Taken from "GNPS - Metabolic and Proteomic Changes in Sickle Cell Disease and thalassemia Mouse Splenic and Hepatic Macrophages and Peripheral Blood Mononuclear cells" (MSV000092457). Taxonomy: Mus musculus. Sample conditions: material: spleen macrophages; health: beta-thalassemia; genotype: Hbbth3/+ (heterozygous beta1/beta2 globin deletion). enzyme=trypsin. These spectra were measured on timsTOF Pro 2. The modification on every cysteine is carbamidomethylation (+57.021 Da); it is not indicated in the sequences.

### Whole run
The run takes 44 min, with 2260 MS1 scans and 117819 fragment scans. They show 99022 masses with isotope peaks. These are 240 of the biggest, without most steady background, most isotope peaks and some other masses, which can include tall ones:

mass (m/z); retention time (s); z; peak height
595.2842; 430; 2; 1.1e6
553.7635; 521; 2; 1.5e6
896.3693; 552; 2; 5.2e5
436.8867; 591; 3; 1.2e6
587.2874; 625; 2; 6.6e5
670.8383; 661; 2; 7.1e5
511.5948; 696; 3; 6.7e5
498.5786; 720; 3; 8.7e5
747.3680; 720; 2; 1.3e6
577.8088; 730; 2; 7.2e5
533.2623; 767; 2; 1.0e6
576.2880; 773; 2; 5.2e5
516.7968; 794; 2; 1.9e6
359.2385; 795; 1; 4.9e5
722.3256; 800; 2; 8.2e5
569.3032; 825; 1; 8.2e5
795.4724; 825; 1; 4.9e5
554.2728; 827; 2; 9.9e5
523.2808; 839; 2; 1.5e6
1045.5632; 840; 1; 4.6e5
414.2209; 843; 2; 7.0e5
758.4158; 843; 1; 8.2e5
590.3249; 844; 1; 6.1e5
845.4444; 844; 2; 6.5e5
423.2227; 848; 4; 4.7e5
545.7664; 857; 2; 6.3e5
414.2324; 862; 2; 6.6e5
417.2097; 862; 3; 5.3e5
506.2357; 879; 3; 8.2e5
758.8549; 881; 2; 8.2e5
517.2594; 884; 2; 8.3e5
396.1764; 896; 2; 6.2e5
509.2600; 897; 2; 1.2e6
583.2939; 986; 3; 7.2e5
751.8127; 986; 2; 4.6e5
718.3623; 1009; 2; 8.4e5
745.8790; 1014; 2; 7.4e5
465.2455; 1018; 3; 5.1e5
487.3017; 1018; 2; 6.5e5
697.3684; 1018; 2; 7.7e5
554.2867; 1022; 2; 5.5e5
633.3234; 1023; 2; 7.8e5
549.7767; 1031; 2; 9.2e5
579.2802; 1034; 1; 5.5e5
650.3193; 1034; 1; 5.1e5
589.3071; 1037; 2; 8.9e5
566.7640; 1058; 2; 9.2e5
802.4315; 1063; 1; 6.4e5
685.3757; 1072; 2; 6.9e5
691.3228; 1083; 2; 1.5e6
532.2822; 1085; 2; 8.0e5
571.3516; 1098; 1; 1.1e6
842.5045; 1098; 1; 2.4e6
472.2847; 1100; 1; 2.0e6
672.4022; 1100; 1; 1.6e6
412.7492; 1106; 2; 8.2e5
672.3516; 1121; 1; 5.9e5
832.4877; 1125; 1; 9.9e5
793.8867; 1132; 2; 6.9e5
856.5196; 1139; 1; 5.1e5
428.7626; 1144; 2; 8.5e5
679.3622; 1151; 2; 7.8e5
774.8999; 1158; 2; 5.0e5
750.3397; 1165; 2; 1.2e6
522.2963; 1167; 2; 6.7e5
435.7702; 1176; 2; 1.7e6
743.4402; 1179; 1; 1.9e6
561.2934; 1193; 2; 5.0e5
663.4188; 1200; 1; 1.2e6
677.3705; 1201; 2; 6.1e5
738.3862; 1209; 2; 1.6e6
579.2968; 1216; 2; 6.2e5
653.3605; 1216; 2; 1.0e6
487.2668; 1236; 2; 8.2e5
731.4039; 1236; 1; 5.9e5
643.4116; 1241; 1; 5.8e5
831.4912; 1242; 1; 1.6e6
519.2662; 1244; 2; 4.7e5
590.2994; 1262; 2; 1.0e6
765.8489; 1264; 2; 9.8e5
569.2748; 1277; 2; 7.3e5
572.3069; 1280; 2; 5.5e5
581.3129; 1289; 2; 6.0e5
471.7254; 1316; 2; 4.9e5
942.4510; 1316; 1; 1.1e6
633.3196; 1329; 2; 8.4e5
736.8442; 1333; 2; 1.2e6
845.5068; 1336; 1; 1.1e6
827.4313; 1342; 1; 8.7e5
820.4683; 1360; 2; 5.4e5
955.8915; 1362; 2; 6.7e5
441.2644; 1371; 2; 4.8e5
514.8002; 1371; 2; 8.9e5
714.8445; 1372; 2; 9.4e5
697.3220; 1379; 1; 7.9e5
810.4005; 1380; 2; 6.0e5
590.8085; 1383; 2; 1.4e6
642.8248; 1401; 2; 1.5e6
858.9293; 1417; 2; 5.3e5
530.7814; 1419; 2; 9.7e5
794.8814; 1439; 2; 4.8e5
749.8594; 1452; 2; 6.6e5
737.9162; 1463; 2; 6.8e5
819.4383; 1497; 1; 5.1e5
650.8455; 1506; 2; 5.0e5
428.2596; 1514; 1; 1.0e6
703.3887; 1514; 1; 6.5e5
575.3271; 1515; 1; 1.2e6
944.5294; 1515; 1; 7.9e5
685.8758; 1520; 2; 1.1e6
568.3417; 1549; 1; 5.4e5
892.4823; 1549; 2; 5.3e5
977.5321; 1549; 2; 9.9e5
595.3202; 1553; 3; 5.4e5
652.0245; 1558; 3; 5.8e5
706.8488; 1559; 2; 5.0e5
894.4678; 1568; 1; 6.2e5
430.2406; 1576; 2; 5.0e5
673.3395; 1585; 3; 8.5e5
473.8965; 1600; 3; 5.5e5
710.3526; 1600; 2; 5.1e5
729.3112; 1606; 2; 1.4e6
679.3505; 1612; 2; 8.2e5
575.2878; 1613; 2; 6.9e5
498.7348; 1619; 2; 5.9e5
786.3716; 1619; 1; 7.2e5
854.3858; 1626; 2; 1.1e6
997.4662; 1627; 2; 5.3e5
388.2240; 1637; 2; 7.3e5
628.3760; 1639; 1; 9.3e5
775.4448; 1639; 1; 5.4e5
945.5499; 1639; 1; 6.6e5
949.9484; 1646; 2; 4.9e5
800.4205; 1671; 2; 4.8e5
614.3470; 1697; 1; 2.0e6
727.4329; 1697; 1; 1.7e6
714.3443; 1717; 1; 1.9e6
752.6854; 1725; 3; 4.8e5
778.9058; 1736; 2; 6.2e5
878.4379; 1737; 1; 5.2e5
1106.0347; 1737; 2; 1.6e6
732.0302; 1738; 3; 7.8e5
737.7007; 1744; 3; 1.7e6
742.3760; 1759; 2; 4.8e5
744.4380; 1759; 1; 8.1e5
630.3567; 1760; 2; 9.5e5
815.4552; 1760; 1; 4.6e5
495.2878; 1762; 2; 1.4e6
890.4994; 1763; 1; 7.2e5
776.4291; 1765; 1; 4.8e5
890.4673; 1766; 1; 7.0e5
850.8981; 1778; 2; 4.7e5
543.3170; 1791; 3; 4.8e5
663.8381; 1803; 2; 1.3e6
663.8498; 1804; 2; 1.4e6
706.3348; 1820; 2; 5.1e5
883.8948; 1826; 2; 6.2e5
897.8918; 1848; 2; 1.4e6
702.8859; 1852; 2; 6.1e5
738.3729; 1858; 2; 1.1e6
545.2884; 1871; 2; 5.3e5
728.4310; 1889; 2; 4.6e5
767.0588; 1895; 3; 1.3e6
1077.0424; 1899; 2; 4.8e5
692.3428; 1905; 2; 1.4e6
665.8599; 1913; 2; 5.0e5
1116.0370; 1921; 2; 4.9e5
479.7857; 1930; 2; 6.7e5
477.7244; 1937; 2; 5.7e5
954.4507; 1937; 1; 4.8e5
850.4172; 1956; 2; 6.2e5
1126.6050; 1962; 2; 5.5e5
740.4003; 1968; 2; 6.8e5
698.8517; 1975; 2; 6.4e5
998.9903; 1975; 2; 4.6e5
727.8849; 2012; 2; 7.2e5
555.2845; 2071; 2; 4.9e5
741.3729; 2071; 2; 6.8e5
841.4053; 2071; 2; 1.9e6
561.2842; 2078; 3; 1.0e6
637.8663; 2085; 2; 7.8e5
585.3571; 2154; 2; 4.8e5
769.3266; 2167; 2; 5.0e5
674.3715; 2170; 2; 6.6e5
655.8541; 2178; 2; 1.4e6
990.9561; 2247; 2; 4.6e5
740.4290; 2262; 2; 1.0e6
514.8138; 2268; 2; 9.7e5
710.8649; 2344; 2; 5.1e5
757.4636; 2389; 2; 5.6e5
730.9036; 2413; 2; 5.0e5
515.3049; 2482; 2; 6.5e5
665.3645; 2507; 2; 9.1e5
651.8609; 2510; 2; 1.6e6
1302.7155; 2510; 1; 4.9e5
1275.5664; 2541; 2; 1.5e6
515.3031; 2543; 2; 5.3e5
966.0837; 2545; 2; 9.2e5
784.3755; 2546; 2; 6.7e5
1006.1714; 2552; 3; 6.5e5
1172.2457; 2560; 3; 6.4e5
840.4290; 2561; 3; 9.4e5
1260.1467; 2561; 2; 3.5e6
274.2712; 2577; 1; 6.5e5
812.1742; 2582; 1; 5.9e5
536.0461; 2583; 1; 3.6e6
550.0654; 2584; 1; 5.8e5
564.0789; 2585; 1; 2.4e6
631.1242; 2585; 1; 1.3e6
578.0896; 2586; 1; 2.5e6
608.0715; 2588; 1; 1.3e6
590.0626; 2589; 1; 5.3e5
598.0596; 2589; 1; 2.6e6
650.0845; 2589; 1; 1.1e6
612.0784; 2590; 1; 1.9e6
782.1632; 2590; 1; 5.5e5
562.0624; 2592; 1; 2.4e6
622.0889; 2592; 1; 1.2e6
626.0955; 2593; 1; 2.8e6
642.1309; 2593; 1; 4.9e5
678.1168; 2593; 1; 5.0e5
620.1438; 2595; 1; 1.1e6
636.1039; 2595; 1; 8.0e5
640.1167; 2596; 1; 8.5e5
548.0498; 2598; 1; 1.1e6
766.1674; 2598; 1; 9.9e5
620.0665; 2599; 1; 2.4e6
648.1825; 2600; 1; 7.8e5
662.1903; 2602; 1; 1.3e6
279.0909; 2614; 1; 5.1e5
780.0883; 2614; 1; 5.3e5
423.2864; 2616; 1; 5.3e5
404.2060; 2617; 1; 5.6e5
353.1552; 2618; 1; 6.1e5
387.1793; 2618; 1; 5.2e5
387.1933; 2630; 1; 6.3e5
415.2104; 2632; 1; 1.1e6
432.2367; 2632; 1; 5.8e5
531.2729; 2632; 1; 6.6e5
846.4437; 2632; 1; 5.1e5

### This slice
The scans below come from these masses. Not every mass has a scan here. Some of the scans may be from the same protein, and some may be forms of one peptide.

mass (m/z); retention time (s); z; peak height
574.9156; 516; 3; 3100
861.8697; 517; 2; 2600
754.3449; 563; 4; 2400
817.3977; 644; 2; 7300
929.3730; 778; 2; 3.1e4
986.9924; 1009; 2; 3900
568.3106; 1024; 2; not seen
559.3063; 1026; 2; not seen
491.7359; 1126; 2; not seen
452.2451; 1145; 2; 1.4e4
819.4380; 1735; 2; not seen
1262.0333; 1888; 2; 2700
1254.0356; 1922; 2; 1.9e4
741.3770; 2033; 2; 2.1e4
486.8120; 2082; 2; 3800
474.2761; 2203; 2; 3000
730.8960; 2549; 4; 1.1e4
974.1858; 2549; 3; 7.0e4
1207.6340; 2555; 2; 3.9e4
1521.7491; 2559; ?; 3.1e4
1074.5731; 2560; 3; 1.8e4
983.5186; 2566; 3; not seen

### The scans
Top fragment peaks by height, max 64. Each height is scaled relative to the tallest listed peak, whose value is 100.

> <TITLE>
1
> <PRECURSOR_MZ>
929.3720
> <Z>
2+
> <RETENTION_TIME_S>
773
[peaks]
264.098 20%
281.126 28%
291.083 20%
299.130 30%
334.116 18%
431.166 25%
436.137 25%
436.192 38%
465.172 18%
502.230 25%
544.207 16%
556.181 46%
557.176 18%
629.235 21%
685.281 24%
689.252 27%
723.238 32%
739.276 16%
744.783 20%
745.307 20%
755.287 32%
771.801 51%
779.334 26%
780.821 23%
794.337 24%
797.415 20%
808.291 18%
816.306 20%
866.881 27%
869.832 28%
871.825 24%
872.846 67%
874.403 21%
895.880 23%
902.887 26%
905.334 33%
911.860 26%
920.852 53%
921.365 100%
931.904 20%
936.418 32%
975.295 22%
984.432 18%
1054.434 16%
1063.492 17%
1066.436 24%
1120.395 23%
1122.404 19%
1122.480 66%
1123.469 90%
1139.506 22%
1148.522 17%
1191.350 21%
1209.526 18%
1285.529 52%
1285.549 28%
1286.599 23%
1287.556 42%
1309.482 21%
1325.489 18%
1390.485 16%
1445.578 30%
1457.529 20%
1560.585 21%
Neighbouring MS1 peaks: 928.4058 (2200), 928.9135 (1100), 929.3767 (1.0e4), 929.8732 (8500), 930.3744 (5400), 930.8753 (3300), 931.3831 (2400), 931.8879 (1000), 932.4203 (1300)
Peptide: NPSNCYGEESNAVCEK [very likely]
Source protein: Alpha-2-macroglobulin (A2M, Q7SIH1, Bos taurus), a common contaminant
Fragment assignments:
| m/z | ion |
|---|---|
| 281.13 | b3-H2O |
| 299.13 | b3 |
| 436.19 | y3 |
| 556.18 | b5-NH3 |
| 771.80 | y13-NH3^2 |
| 920.85 | parent-NH3^2 |
| 936.42 | y8 |
| 1120.40 | b10-H2O |
| 1122.48 | y10 |
| 1285.53 | y11 |
| 1445.58 | y12 |

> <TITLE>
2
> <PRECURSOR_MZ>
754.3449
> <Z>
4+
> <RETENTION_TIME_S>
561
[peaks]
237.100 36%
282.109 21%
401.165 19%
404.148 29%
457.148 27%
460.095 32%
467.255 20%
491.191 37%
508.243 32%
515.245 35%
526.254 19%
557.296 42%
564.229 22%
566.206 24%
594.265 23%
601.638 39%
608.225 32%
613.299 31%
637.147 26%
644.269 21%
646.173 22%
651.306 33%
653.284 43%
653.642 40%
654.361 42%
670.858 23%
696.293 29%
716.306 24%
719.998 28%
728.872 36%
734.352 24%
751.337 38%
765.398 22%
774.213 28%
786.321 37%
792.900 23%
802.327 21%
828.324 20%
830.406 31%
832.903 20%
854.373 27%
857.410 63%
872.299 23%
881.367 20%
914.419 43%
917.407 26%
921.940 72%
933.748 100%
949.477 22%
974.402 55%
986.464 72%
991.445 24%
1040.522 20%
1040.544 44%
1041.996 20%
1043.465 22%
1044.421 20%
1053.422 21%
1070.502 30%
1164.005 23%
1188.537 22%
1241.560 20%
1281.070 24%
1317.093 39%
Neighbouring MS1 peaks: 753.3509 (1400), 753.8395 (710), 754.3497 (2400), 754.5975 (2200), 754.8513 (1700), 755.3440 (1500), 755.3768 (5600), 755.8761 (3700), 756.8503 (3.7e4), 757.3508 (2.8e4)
Peptide: SKPAAADSEGEEEEEDTAKEKEPPQQGK [very likely]
Source protein: ATP-binding cassette sub-family F member 1 (Abcf1, Q6P542)
Fragment assignments:
| m/z | ion |
|---|---|
| 557.30 | y5 |
| 654.36 | y6 |
| 670.86 | y12^2 |
| 720.00 | y19^3 |
| 765.40 | y7-H2O |
| 792.90 | y14^2 |
| 857.41 | b9 |
| 914.42 | b10 |
| 921.94 | y16^2 |
| 933.75 | y26^3 |
| 986.46 | y17^2 |
| 1040.54 | y9 |
| 1042.00 | y18-H2O^2 |
| 1043.47 | b11 |
| 1070.50 | y19-H2O^2 |

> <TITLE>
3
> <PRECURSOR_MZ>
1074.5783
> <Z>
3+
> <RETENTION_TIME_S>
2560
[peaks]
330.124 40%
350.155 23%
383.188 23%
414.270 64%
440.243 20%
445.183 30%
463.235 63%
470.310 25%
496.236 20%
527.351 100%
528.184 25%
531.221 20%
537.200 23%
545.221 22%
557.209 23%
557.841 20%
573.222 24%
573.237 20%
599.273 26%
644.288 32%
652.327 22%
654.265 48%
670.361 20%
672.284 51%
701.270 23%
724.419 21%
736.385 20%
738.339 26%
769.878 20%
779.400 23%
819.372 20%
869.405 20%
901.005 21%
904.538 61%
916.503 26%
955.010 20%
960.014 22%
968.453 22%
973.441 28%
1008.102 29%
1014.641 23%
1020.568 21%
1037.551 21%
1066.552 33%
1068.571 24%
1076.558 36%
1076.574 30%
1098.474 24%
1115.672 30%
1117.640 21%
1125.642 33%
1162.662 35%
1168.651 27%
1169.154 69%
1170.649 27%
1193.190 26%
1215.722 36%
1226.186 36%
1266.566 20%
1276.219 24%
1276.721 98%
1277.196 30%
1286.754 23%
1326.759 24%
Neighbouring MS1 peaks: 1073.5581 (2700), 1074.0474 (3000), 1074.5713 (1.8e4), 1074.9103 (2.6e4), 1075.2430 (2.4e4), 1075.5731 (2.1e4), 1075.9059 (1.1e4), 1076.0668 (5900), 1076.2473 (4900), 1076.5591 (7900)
Peptide: GGVDDEVTLSAYITIALLEM[Oxidation]PLPVTHPVVR [very likely]
Source protein: Alpha-2-macroglobulin (A2M, Q7SIH1, Bos taurus), a common contaminant
Fragment assignments:
| m/z | ion |
|---|---|
| 470.31 | y4 |
| 545.22 | a6 |
| 557.84 | y10^2 |
| 573.22 | b6 |
| 644.29 | a7 |
| 654.27 | b7-H2O |
| 672.28 | b7 |
| 904.54 | y8 |
| 973.44 | b10 |
| 1008.10 | y18^2 |
| 1068.57 | parent-H2O^3 |
| 1168.65 | y21^2 |
| 1169.15 | y21^2 M+1 |
| 1326.76 | y12-CH4SO |

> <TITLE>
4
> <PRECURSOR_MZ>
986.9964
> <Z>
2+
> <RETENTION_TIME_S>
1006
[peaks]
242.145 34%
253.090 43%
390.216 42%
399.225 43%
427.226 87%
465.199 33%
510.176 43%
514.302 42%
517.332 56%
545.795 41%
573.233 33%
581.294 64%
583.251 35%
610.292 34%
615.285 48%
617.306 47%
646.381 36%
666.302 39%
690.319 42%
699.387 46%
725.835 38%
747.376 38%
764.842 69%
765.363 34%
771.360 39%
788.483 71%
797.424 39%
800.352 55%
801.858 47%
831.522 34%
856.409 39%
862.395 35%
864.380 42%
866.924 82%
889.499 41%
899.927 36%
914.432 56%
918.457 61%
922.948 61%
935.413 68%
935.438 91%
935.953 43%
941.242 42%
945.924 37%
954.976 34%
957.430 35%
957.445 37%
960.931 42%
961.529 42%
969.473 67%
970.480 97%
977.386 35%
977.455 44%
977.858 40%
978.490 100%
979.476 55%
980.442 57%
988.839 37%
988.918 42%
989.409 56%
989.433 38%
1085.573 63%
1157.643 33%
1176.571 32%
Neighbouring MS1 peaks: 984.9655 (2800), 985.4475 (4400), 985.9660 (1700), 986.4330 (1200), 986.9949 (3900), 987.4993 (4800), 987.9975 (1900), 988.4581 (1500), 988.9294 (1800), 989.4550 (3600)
Peptide: LQGQLEQGDDTAAEKLEK [very likely]
Source protein: ATP-binding cassette sub-family F member 1 (Abcf1, Q6P542)
Fragment assignments:
| m/z | ion |
|---|---|
| 427.23 | b4 |
| 517.33 | y4 |
| 646.38 | y5 |
| 765.36 | y14-NH3^2 |
| 797.42 | b7 |
| 889.50 | y8 |
| 969.47 | b9 |
| 978.49 | parent-NH3^2 |
| 1176.57 | y11 |

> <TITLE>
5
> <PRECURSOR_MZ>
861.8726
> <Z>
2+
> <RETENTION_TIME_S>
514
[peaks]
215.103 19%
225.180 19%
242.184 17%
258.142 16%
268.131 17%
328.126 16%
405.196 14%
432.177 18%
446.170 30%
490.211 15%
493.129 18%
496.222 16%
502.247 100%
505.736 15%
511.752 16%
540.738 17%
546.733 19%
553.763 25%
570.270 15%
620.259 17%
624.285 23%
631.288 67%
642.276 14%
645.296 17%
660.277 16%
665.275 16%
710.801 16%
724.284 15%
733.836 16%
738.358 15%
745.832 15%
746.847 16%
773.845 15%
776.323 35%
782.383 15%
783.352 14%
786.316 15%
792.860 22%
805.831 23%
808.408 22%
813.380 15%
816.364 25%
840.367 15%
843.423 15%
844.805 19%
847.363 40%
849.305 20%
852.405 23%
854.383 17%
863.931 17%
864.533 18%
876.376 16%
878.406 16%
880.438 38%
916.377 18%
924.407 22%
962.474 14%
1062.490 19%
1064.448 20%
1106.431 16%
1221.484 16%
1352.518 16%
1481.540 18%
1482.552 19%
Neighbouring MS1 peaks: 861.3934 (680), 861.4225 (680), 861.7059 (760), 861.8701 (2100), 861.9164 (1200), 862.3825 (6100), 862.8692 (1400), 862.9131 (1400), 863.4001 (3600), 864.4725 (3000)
Peptide: LKECEDTSEEPEEK [very likely]
Source protein: Large neutral amino acids transporter small subunit 4 (Slc43a2, Q8CGA3)
Fragment assignments:
| m/z | ion |
|---|---|
| 242.18 | b2 |
| 258.14 | y2-H2O |
| 405.20 | y3 |
| 502.25 | y4 |
| 546.73 | b9^2 |
| 631.29 | y5 |
| 724.28 | b12^2 |
| 847.36 | y7 |
| 876.38 | b7 |
| 1221.48 | b10 |
| 1352.52 | y11 |
| 1481.54 | y12 |
| 1482.55 | y12 M+1 |

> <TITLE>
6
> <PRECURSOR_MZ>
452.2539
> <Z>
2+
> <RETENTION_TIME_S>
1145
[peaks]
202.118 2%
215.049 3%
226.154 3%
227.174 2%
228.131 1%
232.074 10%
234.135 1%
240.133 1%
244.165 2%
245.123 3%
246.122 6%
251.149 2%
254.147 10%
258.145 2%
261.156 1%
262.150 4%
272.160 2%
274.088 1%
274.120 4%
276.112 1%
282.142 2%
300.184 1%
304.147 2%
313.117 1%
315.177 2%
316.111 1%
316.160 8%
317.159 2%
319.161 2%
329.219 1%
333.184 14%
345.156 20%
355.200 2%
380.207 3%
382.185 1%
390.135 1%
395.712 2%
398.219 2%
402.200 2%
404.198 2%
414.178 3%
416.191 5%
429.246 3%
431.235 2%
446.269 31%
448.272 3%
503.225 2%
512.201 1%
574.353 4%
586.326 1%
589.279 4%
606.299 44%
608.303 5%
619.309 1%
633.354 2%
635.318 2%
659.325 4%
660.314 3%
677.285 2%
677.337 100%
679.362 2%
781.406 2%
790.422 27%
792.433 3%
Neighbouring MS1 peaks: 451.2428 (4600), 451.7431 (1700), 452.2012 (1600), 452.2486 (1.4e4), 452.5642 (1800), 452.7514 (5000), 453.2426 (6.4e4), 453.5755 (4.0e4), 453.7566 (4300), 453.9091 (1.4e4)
Peptide: LLACLEGK [toss-up] / LLACIASR [long shot]
Source protein: tRNA (32-2'-O)-methyltransferase regulator THADA (Thada, A8C756), if the peptide is right
Fragment assignments, assuming the first:
| m/z | ion |
|---|---|
| 227.17 | b2 |
| 316.16 | y3-NH3 |
| 333.18 | y3 |
| 395.71 | y7^2 |
| 429.25 | y4-NH3 |
| 446.27 | y4 |
| 589.28 | y5-NH3 |
| 606.30 | y5 |
| 659.33 | y6-H2O |
| 660.31 | y6-NH3 |
| 677.34 | y6 |
| 790.42 | y7 |

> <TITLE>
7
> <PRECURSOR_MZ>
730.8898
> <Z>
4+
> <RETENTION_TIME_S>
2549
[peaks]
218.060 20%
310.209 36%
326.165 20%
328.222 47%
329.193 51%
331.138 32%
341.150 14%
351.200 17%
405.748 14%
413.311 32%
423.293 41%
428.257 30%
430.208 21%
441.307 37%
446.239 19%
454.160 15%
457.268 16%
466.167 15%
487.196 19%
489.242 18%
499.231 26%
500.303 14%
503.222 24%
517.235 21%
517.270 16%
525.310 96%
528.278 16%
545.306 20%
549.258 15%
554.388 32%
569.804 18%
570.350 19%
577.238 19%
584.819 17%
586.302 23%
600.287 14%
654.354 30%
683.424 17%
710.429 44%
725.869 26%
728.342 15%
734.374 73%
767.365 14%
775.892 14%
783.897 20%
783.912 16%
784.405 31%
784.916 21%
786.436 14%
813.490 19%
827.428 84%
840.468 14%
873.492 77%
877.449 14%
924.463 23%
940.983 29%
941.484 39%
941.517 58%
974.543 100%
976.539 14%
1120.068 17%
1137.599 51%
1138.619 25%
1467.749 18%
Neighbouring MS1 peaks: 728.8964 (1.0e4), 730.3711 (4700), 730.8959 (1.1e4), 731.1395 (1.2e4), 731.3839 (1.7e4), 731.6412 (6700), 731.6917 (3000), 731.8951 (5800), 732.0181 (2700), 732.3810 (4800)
Peptide: IITILEEEVQVSVCGLYTYGKPVPGR [near certain]
Source protein: Alpha-2-macroglobulin (A2M, Q7SIH1, Bos taurus), a common contaminant
Fragment assignments:
| m/z | ion |
|---|---|
| 218.06 | int CG |
| 310.21 | b3-H2O |
| 328.22 | b3 |
| 329.19 | y3 |
| 351.20 | int PVPG |
| 413.31 | a4 |
| 423.29 | b4-H2O |
| 428.26 | y4 |
| 430.21 | int VCGL |
| 441.31 | b4 |
| 446.24 | int YGKP |
| 457.27 | int TILE |
| 525.31 | y5 |
| 554.39 | b5 |
| 654.35 | y12^2 |
| 683.42 | b6 |
| 710.43 | y7 |
| 725.87 | y13-NH3^2 |
| 734.37 | y13^2 |
| 783.91 | y14^2 |
| 827.43 | y15^2 |
| 873.49 | y8 |
| 940.98 | y17^2 |
| 941.48 | y17^2 M+1 |
| 941.52 | b8 |
| 974.54 | y9 |
| 1137.60 | y10 |
| 1467.75 | y13 |

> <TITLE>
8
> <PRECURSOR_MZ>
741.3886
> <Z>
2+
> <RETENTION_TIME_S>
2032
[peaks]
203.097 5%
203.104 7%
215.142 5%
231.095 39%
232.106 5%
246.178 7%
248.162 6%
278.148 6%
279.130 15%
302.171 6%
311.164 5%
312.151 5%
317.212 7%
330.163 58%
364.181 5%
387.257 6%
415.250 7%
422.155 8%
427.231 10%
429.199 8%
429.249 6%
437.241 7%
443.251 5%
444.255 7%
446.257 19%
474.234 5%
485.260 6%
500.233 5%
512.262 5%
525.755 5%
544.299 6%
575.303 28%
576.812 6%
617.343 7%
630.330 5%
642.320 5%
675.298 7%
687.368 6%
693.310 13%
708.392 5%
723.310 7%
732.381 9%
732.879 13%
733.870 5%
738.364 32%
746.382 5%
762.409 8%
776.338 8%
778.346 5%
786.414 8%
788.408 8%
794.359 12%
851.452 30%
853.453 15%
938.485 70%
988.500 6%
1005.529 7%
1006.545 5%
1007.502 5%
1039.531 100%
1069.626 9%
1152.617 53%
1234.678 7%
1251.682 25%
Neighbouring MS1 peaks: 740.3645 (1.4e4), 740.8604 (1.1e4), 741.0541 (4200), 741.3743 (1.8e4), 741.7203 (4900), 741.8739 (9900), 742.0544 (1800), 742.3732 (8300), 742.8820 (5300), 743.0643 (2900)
Peptide: TEVLTSLYEEAVK [near certain]
Source protein: Alpha-2-macroglobulin (A2M, Q7SIH1, Bos taurus), a common contaminant
Fragment assignments:
| m/z | ion |
|---|---|
| 203.10 | a2 |
| 231.10 | b2 |
| 246.18 | y2 |
| 302.17 | a3 |
| 312.15 | b3-H2O |
| 317.21 | y3 |
| 330.16 | b3 |
| 422.16 | int YEE |
| 429.20 | int EEAV |
| 443.25 | b4 |
| 446.26 | y4 |
| 544.30 | b5 |
| 575.30 | y5 |
| 576.81 | y10^2 |
| 617.34 | y11-H2O^2 |
| 732.38 | parent-H2O^2 |
| 732.88 | parent-NH3^2 |
| 738.36 | y6 |
| 851.45 | y7 |
| 938.49 | y8 |
| 1039.53 | y9 |
| 1152.62 | y10 |
| 1234.68 | y11-NH3 |
| 1251.68 | y11 |

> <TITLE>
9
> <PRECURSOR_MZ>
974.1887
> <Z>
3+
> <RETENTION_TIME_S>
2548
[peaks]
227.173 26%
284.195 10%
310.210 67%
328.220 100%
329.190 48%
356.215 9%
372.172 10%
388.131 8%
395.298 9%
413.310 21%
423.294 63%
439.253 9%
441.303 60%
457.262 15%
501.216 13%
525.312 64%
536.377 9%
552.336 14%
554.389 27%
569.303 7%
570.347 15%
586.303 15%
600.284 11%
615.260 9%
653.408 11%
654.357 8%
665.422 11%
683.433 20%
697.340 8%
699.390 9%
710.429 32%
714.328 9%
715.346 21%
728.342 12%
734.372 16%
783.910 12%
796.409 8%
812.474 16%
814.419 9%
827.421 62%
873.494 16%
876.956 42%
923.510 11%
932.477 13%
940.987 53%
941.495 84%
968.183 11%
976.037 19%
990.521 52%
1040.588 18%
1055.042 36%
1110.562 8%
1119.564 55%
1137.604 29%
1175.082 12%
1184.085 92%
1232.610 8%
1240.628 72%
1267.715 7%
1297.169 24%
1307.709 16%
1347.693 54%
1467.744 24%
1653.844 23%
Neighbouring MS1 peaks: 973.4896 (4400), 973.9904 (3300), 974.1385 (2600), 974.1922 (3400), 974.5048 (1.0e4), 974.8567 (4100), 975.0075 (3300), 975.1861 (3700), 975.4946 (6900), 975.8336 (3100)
The same neutral mass as scan 7, in a different charge state and at about the same time. Shared peaks include that scan's y8, y10, y12^2, y13, y13^2, y14^2, y15^2 and y17^2.
Peptide: IITILEEEVQVSVCGLYTYGKPVPGR [near certain]
Source protein: Alpha-2-macroglobulin (A2M, Q7SIH1, Bos taurus), a common contaminant
Fragment assignments:
| m/z | ion |
|---|---|
| 227.17 | b2 |
| 310.21 | b3-H2O |
| 328.22 | b3 |
| 329.19 | y3 |
| 356.22 | int ILE |
| 413.31 | a4 |
| 423.29 | b4-H2O |
| 441.30 | b4 |
| 457.26 | int TILE |
| 501.22 | int LEEE |
| 525.31 | y5 |
| 536.38 | b5-H2O |
| 554.39 | b5 |
| 569.30 | y10^2 |
| 653.41 | y6 |
| 654.36 | y12^2 |
| 665.42 | b6-H2O |
| 683.43 | b6 |
| 710.43 | y7 |
| 734.37 | y13^2 |
| 783.91 | y14^2 |
| 812.47 | b7 |
| 827.42 | y15^2 |
| 873.49 | y8 |
| 876.96 | y16^2 |
| 923.51 | b8-H2O |
| 932.48 | y17-NH3^2 |
| 940.99 | y17^2 |
| 941.50 | y17^2 M+1 |
| 968.18 | parent-H2O^3 |
| 990.52 | y18^2 |
| 1040.59 | b9 |
| 1055.04 | y19^2 |
| 1110.56 | y20-H2O^2 |
| 1119.56 | y20^2 |
| 1137.60 | y10 |
| 1175.08 | y21-H2O^2 |
| 1184.09 | y21^2 |
| 1240.63 | y22^2 |
| 1267.72 | b11 |
| 1297.17 | y23^2 |
| 1307.71 | y12 |
| 1347.69 | y24^2 |
| 1467.74 | y13 |
| 1653.84 | y15 |

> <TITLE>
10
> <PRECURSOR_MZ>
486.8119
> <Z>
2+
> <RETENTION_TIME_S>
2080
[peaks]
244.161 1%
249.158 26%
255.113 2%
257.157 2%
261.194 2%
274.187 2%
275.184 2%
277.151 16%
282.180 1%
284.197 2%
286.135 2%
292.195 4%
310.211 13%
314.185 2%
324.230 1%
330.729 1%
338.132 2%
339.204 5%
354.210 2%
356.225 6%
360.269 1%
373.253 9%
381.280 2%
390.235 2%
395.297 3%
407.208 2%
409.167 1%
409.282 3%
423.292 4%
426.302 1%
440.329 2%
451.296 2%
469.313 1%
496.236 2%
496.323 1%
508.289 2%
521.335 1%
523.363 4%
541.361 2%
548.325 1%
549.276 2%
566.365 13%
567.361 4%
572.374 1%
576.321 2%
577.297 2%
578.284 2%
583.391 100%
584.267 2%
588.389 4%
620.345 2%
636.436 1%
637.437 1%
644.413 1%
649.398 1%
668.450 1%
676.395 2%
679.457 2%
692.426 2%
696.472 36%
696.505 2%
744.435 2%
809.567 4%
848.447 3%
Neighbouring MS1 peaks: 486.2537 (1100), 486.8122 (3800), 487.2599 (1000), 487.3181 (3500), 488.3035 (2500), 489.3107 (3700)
Peptide: YLLPIVVR [near certain]
Source protein: Serine/threonine-protein phosphatase 4 regulatory subunit 1 (Ppp4r1, Q8K2V1)
Fragment assignments:
| m/z | ion |
|---|---|
| 249.16 | a2 |
| 257.16 | y2-NH3 |
| 274.19 | y2 |
| 277.15 | b2 |
| 292.20 | y5^2 |
| 310.21 | int PIV |
| 356.23 | y3-NH3 |
| 373.25 | y3 |
| 390.24 | b3 |
| 423.29 | int LPIV |
| 469.31 | y4-NH3 |
| 566.37 | y5-NH3 |
| 583.39 | y5 |
| 679.46 | y6-NH3 |
| 696.47 | y6 |
| 809.57 | y7 |

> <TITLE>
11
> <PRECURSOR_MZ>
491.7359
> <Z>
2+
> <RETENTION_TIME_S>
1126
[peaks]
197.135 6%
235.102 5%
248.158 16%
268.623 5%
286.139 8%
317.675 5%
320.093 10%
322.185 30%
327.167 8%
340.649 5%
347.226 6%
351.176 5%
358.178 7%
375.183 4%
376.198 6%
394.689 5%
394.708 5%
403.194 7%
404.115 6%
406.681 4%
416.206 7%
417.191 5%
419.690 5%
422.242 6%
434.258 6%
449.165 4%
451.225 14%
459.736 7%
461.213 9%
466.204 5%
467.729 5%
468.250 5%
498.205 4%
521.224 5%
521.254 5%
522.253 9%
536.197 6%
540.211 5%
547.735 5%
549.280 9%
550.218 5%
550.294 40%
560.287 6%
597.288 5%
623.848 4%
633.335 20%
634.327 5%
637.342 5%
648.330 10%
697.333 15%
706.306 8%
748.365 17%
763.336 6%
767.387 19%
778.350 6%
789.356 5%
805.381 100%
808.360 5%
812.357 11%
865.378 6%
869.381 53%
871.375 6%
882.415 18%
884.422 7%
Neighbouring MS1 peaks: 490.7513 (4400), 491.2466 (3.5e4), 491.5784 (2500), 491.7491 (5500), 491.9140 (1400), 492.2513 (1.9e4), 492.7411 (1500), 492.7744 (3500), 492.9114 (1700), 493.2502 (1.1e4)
Peptide: IGDM[Oxidation]VEFR [near certain]
Source protein: NADH-cytochrome b5 reductase 1 (Cyb5r1, Q9DB73)
Fragment assignments:
| m/z | ion |
|---|---|
| 286.14 | b3 |
| 322.19 | y2 |
| 406.68 | y6^2 |
| 451.23 | y3 |
| 459.74 | parent-CH4SO^2 |
| 550.29 | y4 |
| 597.29 | b6-CH4SO |
| 633.34 | y5-CH4SO |
| 697.33 | y5 |
| 748.37 | y6-CH4SO |
| 805.38 | y7-CH4SO |
| 808.36 | b7 |
| 812.36 | y6 |
| 869.38 | y7 |

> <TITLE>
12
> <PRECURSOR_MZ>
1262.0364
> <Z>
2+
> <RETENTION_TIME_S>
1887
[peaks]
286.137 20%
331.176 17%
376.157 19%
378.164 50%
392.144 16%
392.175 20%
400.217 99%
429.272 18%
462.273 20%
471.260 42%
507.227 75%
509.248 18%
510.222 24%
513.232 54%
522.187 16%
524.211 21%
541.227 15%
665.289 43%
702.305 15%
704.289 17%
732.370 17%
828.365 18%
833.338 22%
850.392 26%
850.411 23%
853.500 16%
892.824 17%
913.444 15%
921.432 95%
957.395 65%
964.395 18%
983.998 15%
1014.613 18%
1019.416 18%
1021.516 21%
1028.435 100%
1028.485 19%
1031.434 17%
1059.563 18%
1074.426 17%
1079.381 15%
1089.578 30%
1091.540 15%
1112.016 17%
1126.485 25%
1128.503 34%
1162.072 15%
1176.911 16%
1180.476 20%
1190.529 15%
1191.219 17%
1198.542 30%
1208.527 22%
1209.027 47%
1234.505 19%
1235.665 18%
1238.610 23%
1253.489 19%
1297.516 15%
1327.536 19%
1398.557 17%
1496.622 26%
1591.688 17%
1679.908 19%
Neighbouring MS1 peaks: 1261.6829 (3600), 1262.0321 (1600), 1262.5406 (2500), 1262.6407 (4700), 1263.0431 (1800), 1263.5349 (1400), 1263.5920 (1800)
Peptide: VYDYYETDEFAVAEYSAP[Oxidation]CSK [toss-up]
Source protein: Alpha-2-macroglobulin (A2M, Q7SIH1, Bos taurus), a common contaminant, if the peptide is right
Fragment assignments:
| m/z | ion |
|---|---|
| 378.16 | b3 |
| 392.14 | int DEF |
| 507.23 | y4 |
| 513.23 | a4 |
| 541.23 | b4 |
| 665.29 | y6 |
| 704.29 | b5 |
| 828.37 | y7 |
| 833.34 | b6 |
| 957.40 | y8 |
| 1028.44 | y9 |
| 1198.54 | y11 |

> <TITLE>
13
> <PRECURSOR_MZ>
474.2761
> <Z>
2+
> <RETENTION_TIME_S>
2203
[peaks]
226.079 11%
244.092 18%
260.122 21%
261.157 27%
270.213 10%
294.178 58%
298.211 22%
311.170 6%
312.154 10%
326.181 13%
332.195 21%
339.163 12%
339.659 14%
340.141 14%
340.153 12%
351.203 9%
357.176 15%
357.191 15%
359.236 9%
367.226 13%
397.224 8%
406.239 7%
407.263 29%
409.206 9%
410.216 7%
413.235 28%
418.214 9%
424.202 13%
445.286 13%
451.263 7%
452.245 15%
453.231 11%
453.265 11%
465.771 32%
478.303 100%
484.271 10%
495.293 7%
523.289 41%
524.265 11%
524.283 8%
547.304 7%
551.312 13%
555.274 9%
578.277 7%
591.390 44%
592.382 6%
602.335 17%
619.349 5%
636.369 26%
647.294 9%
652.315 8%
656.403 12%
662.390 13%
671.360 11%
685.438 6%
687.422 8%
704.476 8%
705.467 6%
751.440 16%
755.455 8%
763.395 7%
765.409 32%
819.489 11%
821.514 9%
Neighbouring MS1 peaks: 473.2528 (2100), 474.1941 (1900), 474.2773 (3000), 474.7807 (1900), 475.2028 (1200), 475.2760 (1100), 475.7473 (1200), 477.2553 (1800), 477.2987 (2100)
Peptide: QDILAIFK [near certain]
Source protein: ADP-ribosylation factor GTPase-activating protein 3 (Arfgap3, Q9D8S3)
Fragment assignments:
| m/z | ion |
|---|---|
| 226.08 | b2-H2O |
| 244.09 | b2 |
| 261.16 | int IF |
| 294.18 | y2 |
| 298.21 | int ILA |
| 332.20 | int AIF |
| 339.16 | b3-H2O |
| 340.15 | b3-NH3 |
| 357.18 | b3 |
| 407.26 | y3 |
| 452.25 | b4-H2O |
| 453.23 | b4-NH3 |
| 465.77 | parent-NH3^2 |
| 478.30 | y4 |
| 523.29 | b5-H2O |
| 524.27 | b5-NH3 |
| 591.39 | y5 |
| 636.37 | b6-H2O |
| 704.48 | y6 |
| 819.49 | y7 |

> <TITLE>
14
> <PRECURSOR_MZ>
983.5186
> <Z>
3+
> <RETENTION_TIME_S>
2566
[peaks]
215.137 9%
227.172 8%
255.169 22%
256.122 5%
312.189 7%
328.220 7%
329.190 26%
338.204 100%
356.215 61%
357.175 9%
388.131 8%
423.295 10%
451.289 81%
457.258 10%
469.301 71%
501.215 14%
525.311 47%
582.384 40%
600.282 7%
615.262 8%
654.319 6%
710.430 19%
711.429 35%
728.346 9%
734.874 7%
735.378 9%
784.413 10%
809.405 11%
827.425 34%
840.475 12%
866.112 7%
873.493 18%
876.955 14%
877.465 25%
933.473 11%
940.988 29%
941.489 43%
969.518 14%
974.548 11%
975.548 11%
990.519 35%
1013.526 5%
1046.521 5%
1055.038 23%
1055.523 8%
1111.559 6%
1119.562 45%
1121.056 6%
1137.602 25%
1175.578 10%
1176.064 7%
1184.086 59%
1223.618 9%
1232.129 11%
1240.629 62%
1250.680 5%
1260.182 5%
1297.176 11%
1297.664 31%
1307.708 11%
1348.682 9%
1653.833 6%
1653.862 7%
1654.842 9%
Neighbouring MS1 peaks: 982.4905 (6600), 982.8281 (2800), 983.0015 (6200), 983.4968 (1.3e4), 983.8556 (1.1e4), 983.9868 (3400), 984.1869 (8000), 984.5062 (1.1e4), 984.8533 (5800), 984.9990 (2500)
Compared with scan 9, this peptide measures about 27.99 Da heavier. The peaks in common include that scan's y16^2, y17^2, y18^2, y19^2, y20^2, y21^2, y22^2 and y23^2. Shifted by that mass: scan 9's b2 to 255.17, b3 to 356.22, b4 to 469.30, b5 to 582.38, b6 to 711.43.
Peptide: [Formyl]-IITILEEEVQVSVCGLYTYGKPVPGR [very likely]
Source protein: Alpha-2-macroglobulin (A2M, Q7SIH1, Bos taurus), a common contaminant
Fragment assignments:
| m/z | ion |
|---|---|
| 215.14 | int IT |
| 227.17 | a2 |
| 255.17 | b2 |
| 328.22 | a3 |
| 329.19 | y3 |
| 338.20 | b3-H2O |
| 356.22 | b3 |
| 357.18 | int EVQ |
| 388.13 | int EEE |
| 451.29 | b4-H2O |
| 469.30 | b4 |
| 501.22 | int LEEE |
| 525.31 | y5 |
| 582.38 | b5 |
| 710.43 | y7 |
| 711.43 | b6 |
| 827.43 | y15^2 |
| 840.48 | b7 |
| 873.49 | y8 |
| 876.96 | y16^2 |
| 940.99 | y17^2 |
| 941.49 | y17^2 M+1 |
| 969.52 | b8 |
| 974.55 | y9 |
| 975.55 | y9 M+1 |
| 990.52 | y18^2 |
| 1046.52 | y19-NH3^2 |
| 1055.04 | y19^2 |
| 1119.56 | y20^2 |
| 1137.60 | y10 |
| 1175.58 | y21-NH3^2 |
| 1184.09 | y21^2 |
| 1232.13 | y22-NH3^2 |
| 1240.63 | y22^2 |
| 1250.68 | y11 |
| 1297.18 | y23^2 |
| 1307.71 | y12 |
| 1653.83 | y15 |
| 1654.84 | y15 M+1 |

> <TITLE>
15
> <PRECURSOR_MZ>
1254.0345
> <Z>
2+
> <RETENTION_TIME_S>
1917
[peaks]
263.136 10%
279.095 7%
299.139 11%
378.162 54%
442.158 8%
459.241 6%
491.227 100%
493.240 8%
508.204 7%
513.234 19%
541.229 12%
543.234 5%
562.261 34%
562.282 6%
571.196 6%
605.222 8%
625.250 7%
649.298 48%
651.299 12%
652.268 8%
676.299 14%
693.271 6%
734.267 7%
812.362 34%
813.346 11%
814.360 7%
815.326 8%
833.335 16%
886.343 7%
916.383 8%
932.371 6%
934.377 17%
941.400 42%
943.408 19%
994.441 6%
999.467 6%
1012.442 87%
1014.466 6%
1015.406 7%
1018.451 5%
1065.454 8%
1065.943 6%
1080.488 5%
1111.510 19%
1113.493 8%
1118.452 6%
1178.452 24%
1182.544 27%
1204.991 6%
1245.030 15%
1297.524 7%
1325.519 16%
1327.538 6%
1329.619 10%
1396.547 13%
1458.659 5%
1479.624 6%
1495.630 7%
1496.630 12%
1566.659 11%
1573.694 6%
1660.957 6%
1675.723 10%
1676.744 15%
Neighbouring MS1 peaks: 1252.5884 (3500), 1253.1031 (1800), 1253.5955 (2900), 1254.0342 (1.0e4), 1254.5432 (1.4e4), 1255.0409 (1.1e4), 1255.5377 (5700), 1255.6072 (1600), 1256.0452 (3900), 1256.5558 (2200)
Peptide: VYDYYETDEFAVAEYSAPCSK [near certain]
Source protein: Alpha-2-macroglobulin (A2M, Q7SIH1, Bos taurus), a common contaminant
Fragment assignments:
| m/z | ion |
|---|---|
| 263.14 | b2 |
| 378.16 | b3 |
| 442.16 | int YDY |
| 491.23 | y4 |
| 513.23 | a4 |
| 541.23 | b4 |
| 562.26 | y5 |
| 605.22 | int YDYY |
| 649.30 | y6 |
| 812.36 | y7 |
| 815.33 | b6-H2O |
| 833.34 | b6 |
| 916.38 | b7-H2O |
| 934.38 | b7 |
| 941.40 | y8 |
| 994.44 | y9-H2O |
| 1012.44 | y9 |
| 1065.45 | y18^2 |
| 1111.51 | y10 |
| 1178.45 | b9 |
| 1182.54 | y11 |
| 1245.03 | parent-H2O^2 |
| 1297.52 | a10 |
| 1325.52 | b10 |
| 1329.62 | y12 |
| 1396.55 | b11 |
| 1458.66 | y13 |
| 1495.63 | b12 |
| 1496.63 | b12 M+1 |
| 1566.66 | b13 |
| 1573.69 | y14 |

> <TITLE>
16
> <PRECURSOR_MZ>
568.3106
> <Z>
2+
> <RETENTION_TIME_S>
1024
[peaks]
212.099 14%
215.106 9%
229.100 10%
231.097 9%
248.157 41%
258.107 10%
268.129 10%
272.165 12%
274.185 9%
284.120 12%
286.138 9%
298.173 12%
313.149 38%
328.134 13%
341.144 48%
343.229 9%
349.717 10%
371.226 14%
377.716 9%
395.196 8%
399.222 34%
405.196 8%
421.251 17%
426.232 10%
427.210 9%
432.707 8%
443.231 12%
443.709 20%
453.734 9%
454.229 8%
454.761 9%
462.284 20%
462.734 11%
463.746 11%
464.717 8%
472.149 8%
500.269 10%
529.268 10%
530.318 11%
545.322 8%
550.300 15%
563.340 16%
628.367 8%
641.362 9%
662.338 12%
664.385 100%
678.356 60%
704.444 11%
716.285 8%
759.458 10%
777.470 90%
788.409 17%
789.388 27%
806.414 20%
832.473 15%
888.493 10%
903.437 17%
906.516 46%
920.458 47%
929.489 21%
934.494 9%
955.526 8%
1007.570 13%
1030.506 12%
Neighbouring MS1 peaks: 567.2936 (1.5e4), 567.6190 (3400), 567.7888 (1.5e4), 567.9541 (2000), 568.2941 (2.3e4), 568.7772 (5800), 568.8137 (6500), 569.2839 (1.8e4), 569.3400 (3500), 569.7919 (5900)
Peptide: GATEITTTITK [near certain]
Source protein: Alpha-2-macroglobulin (A2M, Q7SIH1, Bos taurus), a common contaminant
Fragment assignments:
| m/z | ion |
|---|---|
| 212.10 | b3-H2O |
| 248.16 | y2 |
| 341.14 | b4-H2O |
| 343.23 | y3-H2O |
| 454.23 | b5-H2O |
| 462.28 | y4 |
| 545.32 | y5-H2O |
| 563.34 | y5 |
| 664.39 | y6 |
| 759.46 | y7-H2O |
| 777.47 | y7 |
| 888.49 | y8-H2O |
| 906.52 | y8 |
| 1007.57 | y9 |
Probably co-isolated: DVNQQEFVR, charge 2, m/z 567.78; its peaks: y2 274.19, y4 550.30, y5 678.36, y6 806.41, y7 920.46

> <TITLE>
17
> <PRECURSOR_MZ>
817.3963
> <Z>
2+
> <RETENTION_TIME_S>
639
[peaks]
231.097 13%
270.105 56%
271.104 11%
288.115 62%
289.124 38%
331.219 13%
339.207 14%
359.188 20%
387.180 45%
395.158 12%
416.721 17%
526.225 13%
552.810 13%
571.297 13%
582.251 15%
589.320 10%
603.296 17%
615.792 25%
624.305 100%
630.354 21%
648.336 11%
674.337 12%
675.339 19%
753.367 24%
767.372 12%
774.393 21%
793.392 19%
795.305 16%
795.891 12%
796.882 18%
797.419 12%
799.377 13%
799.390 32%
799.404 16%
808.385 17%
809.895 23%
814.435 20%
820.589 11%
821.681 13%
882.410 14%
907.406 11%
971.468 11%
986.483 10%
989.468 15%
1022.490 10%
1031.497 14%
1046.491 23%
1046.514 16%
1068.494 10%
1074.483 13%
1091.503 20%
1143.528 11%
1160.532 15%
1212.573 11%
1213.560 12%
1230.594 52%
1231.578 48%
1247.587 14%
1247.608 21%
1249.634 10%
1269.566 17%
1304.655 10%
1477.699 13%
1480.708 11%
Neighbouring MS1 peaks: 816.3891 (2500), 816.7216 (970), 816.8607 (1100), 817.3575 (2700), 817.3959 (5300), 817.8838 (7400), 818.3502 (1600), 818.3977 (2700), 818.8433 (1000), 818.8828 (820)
Peptide: [Acetyl]-STGVPSGSSAATGSNRR [very likely]
Source protein: Vesicle-associated membrane protein 3 (Vamp3, P63024)
Fragment assignments:
| m/z | ion |
|---|---|
| 231.10 | b2 |
| 270.11 | b3-H2O |
| 288.12 | b3 |
| 331.22 | y2 |
| 387.18 | b4 |
| 416.72 | y8^2 |
| 571.30 | y5-H2O |
| 589.32 | y5 |
| 615.79 | y13-NH3^2 |
| 624.31 | y13^2 |
| 808.39 | parent-H2O^2 |
| 814.44 | y8-H2O |
| 989.47 | y10-NH3 |
| 1046.49 | y11-NH3 |
| 1247.61 | y13 |

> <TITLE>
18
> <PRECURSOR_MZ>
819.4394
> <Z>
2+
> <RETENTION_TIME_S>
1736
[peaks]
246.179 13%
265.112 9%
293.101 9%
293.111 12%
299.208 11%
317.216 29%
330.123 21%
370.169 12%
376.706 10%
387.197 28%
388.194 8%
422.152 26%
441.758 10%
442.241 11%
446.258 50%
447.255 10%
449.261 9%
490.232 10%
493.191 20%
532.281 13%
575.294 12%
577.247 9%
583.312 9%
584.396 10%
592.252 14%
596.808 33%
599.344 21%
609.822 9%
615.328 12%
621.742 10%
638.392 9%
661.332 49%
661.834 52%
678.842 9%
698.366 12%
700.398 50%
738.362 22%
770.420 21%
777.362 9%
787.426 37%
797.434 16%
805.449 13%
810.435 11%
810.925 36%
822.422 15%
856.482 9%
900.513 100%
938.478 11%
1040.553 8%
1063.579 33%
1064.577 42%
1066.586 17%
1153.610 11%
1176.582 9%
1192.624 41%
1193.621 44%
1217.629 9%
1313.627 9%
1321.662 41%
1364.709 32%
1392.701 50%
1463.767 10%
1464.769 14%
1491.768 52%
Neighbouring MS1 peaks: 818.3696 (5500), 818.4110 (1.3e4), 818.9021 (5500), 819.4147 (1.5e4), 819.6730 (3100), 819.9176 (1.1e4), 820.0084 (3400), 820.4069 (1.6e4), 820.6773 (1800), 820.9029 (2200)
Relative to scan 8, this peptide measures about 156.10 Da heavier. The peaks in common include scan 8's y2, y3, y4, y5, y6 and y8. Shifted by that mass: that scan's b2 to 387.20 (b3 here), b4 to 599.34 (b5 here), b5 to 700.40 (b6 here).
Peptide: RTEVLTSLYEEAVK [near certain]
Source protein: Alpha-2-macroglobulin (A2M, Q7SIH1, Bos taurus), a common contaminant
Fragment assignments:
| m/z | ion |
|---|---|
| 246.18 | y2 |
| 293.11 | int YE |
| 299.21 | y3-H2O |
| 317.22 | y3 |
| 370.17 | b3-NH3 |
| 387.20 | b3 |
| 422.15 | int YEE |
| 441.76 | b8-H2O^2 |
| 442.24 | b8-NH3^2 |
| 446.26 | y4 |
| 493.19 | int YEEA |
| 532.28 | b9^2 |
| 575.29 | y5 |
| 596.81 | b10^2 |
| 599.34 | b5 |
| 661.33 | b11^2 |
| 661.83 | b11^2 M+1 |
| 700.40 | b6 |
| 738.36 | y6 |
| 787.43 | b7 |
| 810.44 | parent-H2O^2 |
| 810.93 | parent-NH3^2 |
| 900.51 | b8 |
| 938.48 | y8 |
| 1063.58 | b9 |
| 1064.58 | b9 M+1 |
| 1192.62 | b10 |
| 1193.62 | b10 M+1 |
| 1321.66 | b11 |
| 1392.70 | b12 |
| 1463.77 | y13-H2O |
| 1464.77 | y13-NH3 |
| 1491.77 | b13 |

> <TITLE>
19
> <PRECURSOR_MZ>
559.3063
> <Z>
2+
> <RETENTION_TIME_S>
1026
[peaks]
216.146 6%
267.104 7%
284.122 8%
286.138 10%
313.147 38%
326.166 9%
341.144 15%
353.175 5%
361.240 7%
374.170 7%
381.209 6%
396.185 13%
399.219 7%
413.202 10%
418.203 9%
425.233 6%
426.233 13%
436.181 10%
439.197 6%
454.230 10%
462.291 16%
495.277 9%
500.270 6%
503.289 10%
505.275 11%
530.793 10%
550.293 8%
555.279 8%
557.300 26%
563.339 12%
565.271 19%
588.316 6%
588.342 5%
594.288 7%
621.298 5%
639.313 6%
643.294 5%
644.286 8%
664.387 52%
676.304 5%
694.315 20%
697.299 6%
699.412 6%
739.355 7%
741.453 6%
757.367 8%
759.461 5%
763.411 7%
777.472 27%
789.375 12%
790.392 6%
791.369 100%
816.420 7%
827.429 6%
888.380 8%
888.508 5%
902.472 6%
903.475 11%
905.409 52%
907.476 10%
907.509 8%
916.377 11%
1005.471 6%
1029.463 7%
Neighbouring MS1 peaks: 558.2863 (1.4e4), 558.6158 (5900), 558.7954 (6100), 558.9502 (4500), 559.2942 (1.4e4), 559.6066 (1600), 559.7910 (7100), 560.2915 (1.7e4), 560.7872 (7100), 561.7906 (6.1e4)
Peptide: GATE[Dehydrated]ITTTITK [toss-up] / GAT[Dehydrated]EITTTITK [toss-up]
Source protein: Alpha-2-macroglobulin (A2M, Q7SIH1, Bos taurus), a common contaminant
Fragment assignments, assuming the first:
| m/z | ion |
|---|---|
| 284.12 | int ATE[Dehydrated] |
| 313.15 | a4 |
| 341.14 | b4 |
| 361.24 | y3 |
| 426.23 | a5 |
| 454.23 | b5 |
| 462.29 | y4 |
| 495.28 | y9^2 |
| 530.79 | y10^2 |
| 550.29 | parent-H2O^2 |
| 555.28 | b6 |
| 563.34 | y5 |
| 664.39 | y6 |
| 739.36 | b8-H2O |
| 757.37 | b8 |
| 759.46 | y7-H2O |
| 777.47 | y7 |
| 888.51 | y8 |

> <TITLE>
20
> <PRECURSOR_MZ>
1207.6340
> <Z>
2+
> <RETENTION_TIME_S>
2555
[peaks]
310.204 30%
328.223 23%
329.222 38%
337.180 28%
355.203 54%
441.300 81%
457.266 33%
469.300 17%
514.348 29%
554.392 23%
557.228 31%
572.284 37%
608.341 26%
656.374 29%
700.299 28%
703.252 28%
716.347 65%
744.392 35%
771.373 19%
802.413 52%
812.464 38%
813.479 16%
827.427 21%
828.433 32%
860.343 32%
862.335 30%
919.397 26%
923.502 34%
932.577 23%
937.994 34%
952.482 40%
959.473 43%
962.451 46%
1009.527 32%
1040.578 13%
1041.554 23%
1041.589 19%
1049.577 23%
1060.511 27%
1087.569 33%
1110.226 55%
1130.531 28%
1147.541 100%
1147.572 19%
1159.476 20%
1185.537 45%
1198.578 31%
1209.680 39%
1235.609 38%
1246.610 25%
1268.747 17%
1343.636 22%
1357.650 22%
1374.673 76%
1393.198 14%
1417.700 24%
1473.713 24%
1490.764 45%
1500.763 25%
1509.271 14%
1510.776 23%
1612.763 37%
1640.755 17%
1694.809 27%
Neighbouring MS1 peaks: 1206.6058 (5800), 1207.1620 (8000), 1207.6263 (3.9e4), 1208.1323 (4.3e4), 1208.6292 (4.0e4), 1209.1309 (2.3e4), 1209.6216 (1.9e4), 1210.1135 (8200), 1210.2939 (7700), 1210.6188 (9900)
Relative to scan 7, the neutral mass is about 506.28 Da lighter. The peaks in common include that scan's b3, b4 and b5.
Peptide: IITILEEEVQVSVCGLYTYGK [near certain]
Source protein: Alpha-2-macroglobulin (A2M, Q7SIH1, Bos taurus), a common contaminant
Fragment assignments:
| m/z | ion |
|---|---|
| 328.22 | b3 |
| 441.30 | b4 |
| 457.27 | int TILE |
| 554.39 | b5 |
| 744.39 | y6 |
| 812.46 | b7 |
| 923.50 | b8-H2O |
| 1040.58 | b9 |
| 1060.51 | y9 |
| 1130.53 | y10-NH3 |
| 1147.54 | y10 |
| 1246.61 | y11 |
| 1357.65 | y12-NH3 |
| 1374.67 | y12 |
| 1473.71 | y13 |

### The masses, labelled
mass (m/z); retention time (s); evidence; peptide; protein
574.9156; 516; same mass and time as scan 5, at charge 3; LKECEDTSEEPEEK; Slc43a2
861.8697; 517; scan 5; LKECEDTSEEPEEK; Slc43a2
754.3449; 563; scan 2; SKPAAADSEGEEEEEDTAKEKEPPQQGK; Abcf1
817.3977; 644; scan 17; [Acetyl]-STGVPSGSSAATGSNRR; Vamp3
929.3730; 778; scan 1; NPSNCYGEESNAVCEK; A2M of Bos taurus, a contaminant
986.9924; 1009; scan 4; LQGQLEQGDDTAAEKLEK; Abcf1
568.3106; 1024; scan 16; GATEITTTITK; A2M of Bos taurus, a contaminant
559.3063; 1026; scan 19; GATE[Dehydrated]ITTTITK (site uncertain); A2M of Bos taurus, a contaminant
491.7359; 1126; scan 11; IGDM[Oxidation]VEFR; Cyb5r1
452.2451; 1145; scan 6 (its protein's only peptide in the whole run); LLACLEGK (uncertain); Thada, if the peptide is right (rests on one peptide)
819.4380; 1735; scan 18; RTEVLTSLYEEAVK; A2M of Bos taurus, a contaminant
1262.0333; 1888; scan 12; VYDYYETDEFAVAEYSAP[Oxidation]CSK (only a guess); A2M of Bos taurus, a contaminant, if the peptide is right
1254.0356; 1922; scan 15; VYDYYETDEFAVAEYSAPCSK; A2M of Bos taurus, a contaminant
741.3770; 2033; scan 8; TEVLTSLYEEAVK; A2M of Bos taurus, a contaminant
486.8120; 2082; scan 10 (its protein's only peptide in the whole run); YLLPIVVR; Ppp4r1 (rests on one peptide)
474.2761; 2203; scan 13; QDILAIFK; Arfgap3
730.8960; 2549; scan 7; IITILEEEVQVSVCGLYTYGKPVPGR; A2M of Bos taurus, a contaminant
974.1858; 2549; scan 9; IITILEEEVQVSVCGLYTYGKPVPGR; A2M of Bos taurus, a contaminant
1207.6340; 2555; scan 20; IITILEEEVQVSVCGLYTYGK; A2M of Bos taurus, a contaminant
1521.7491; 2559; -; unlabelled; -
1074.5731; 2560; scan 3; GGVDDEVTLSAYITIALLEM[Oxidation]PLPVTHPVVR; A2M of Bos taurus, a contaminant
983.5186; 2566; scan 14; [Formyl]-IITILEEEVQVSVCGLYTYGKPVPGR; A2M of Bos taurus, a contaminant

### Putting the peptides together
- Scans 1, 3, 7, 8, 9, 14, 15, 16, 18, 19 and 20: 8 peptides of Alpha-2-macroglobulin (A2M, Q7SIH1, Bos taurus), a common contaminant. These scans cover residues 238-263, 274-289, 339-349, 1130-1159, 1200-1213 and 1485-1505 of its 1510 residues. Scan 12 may belong here too.
- Scans 2 and 4: 2 peptides of ATP-binding cassette sub-family F member 1 (Abcf1, Q6P542). These scans cover residues 187-214 and 389-406 of its 837 residues.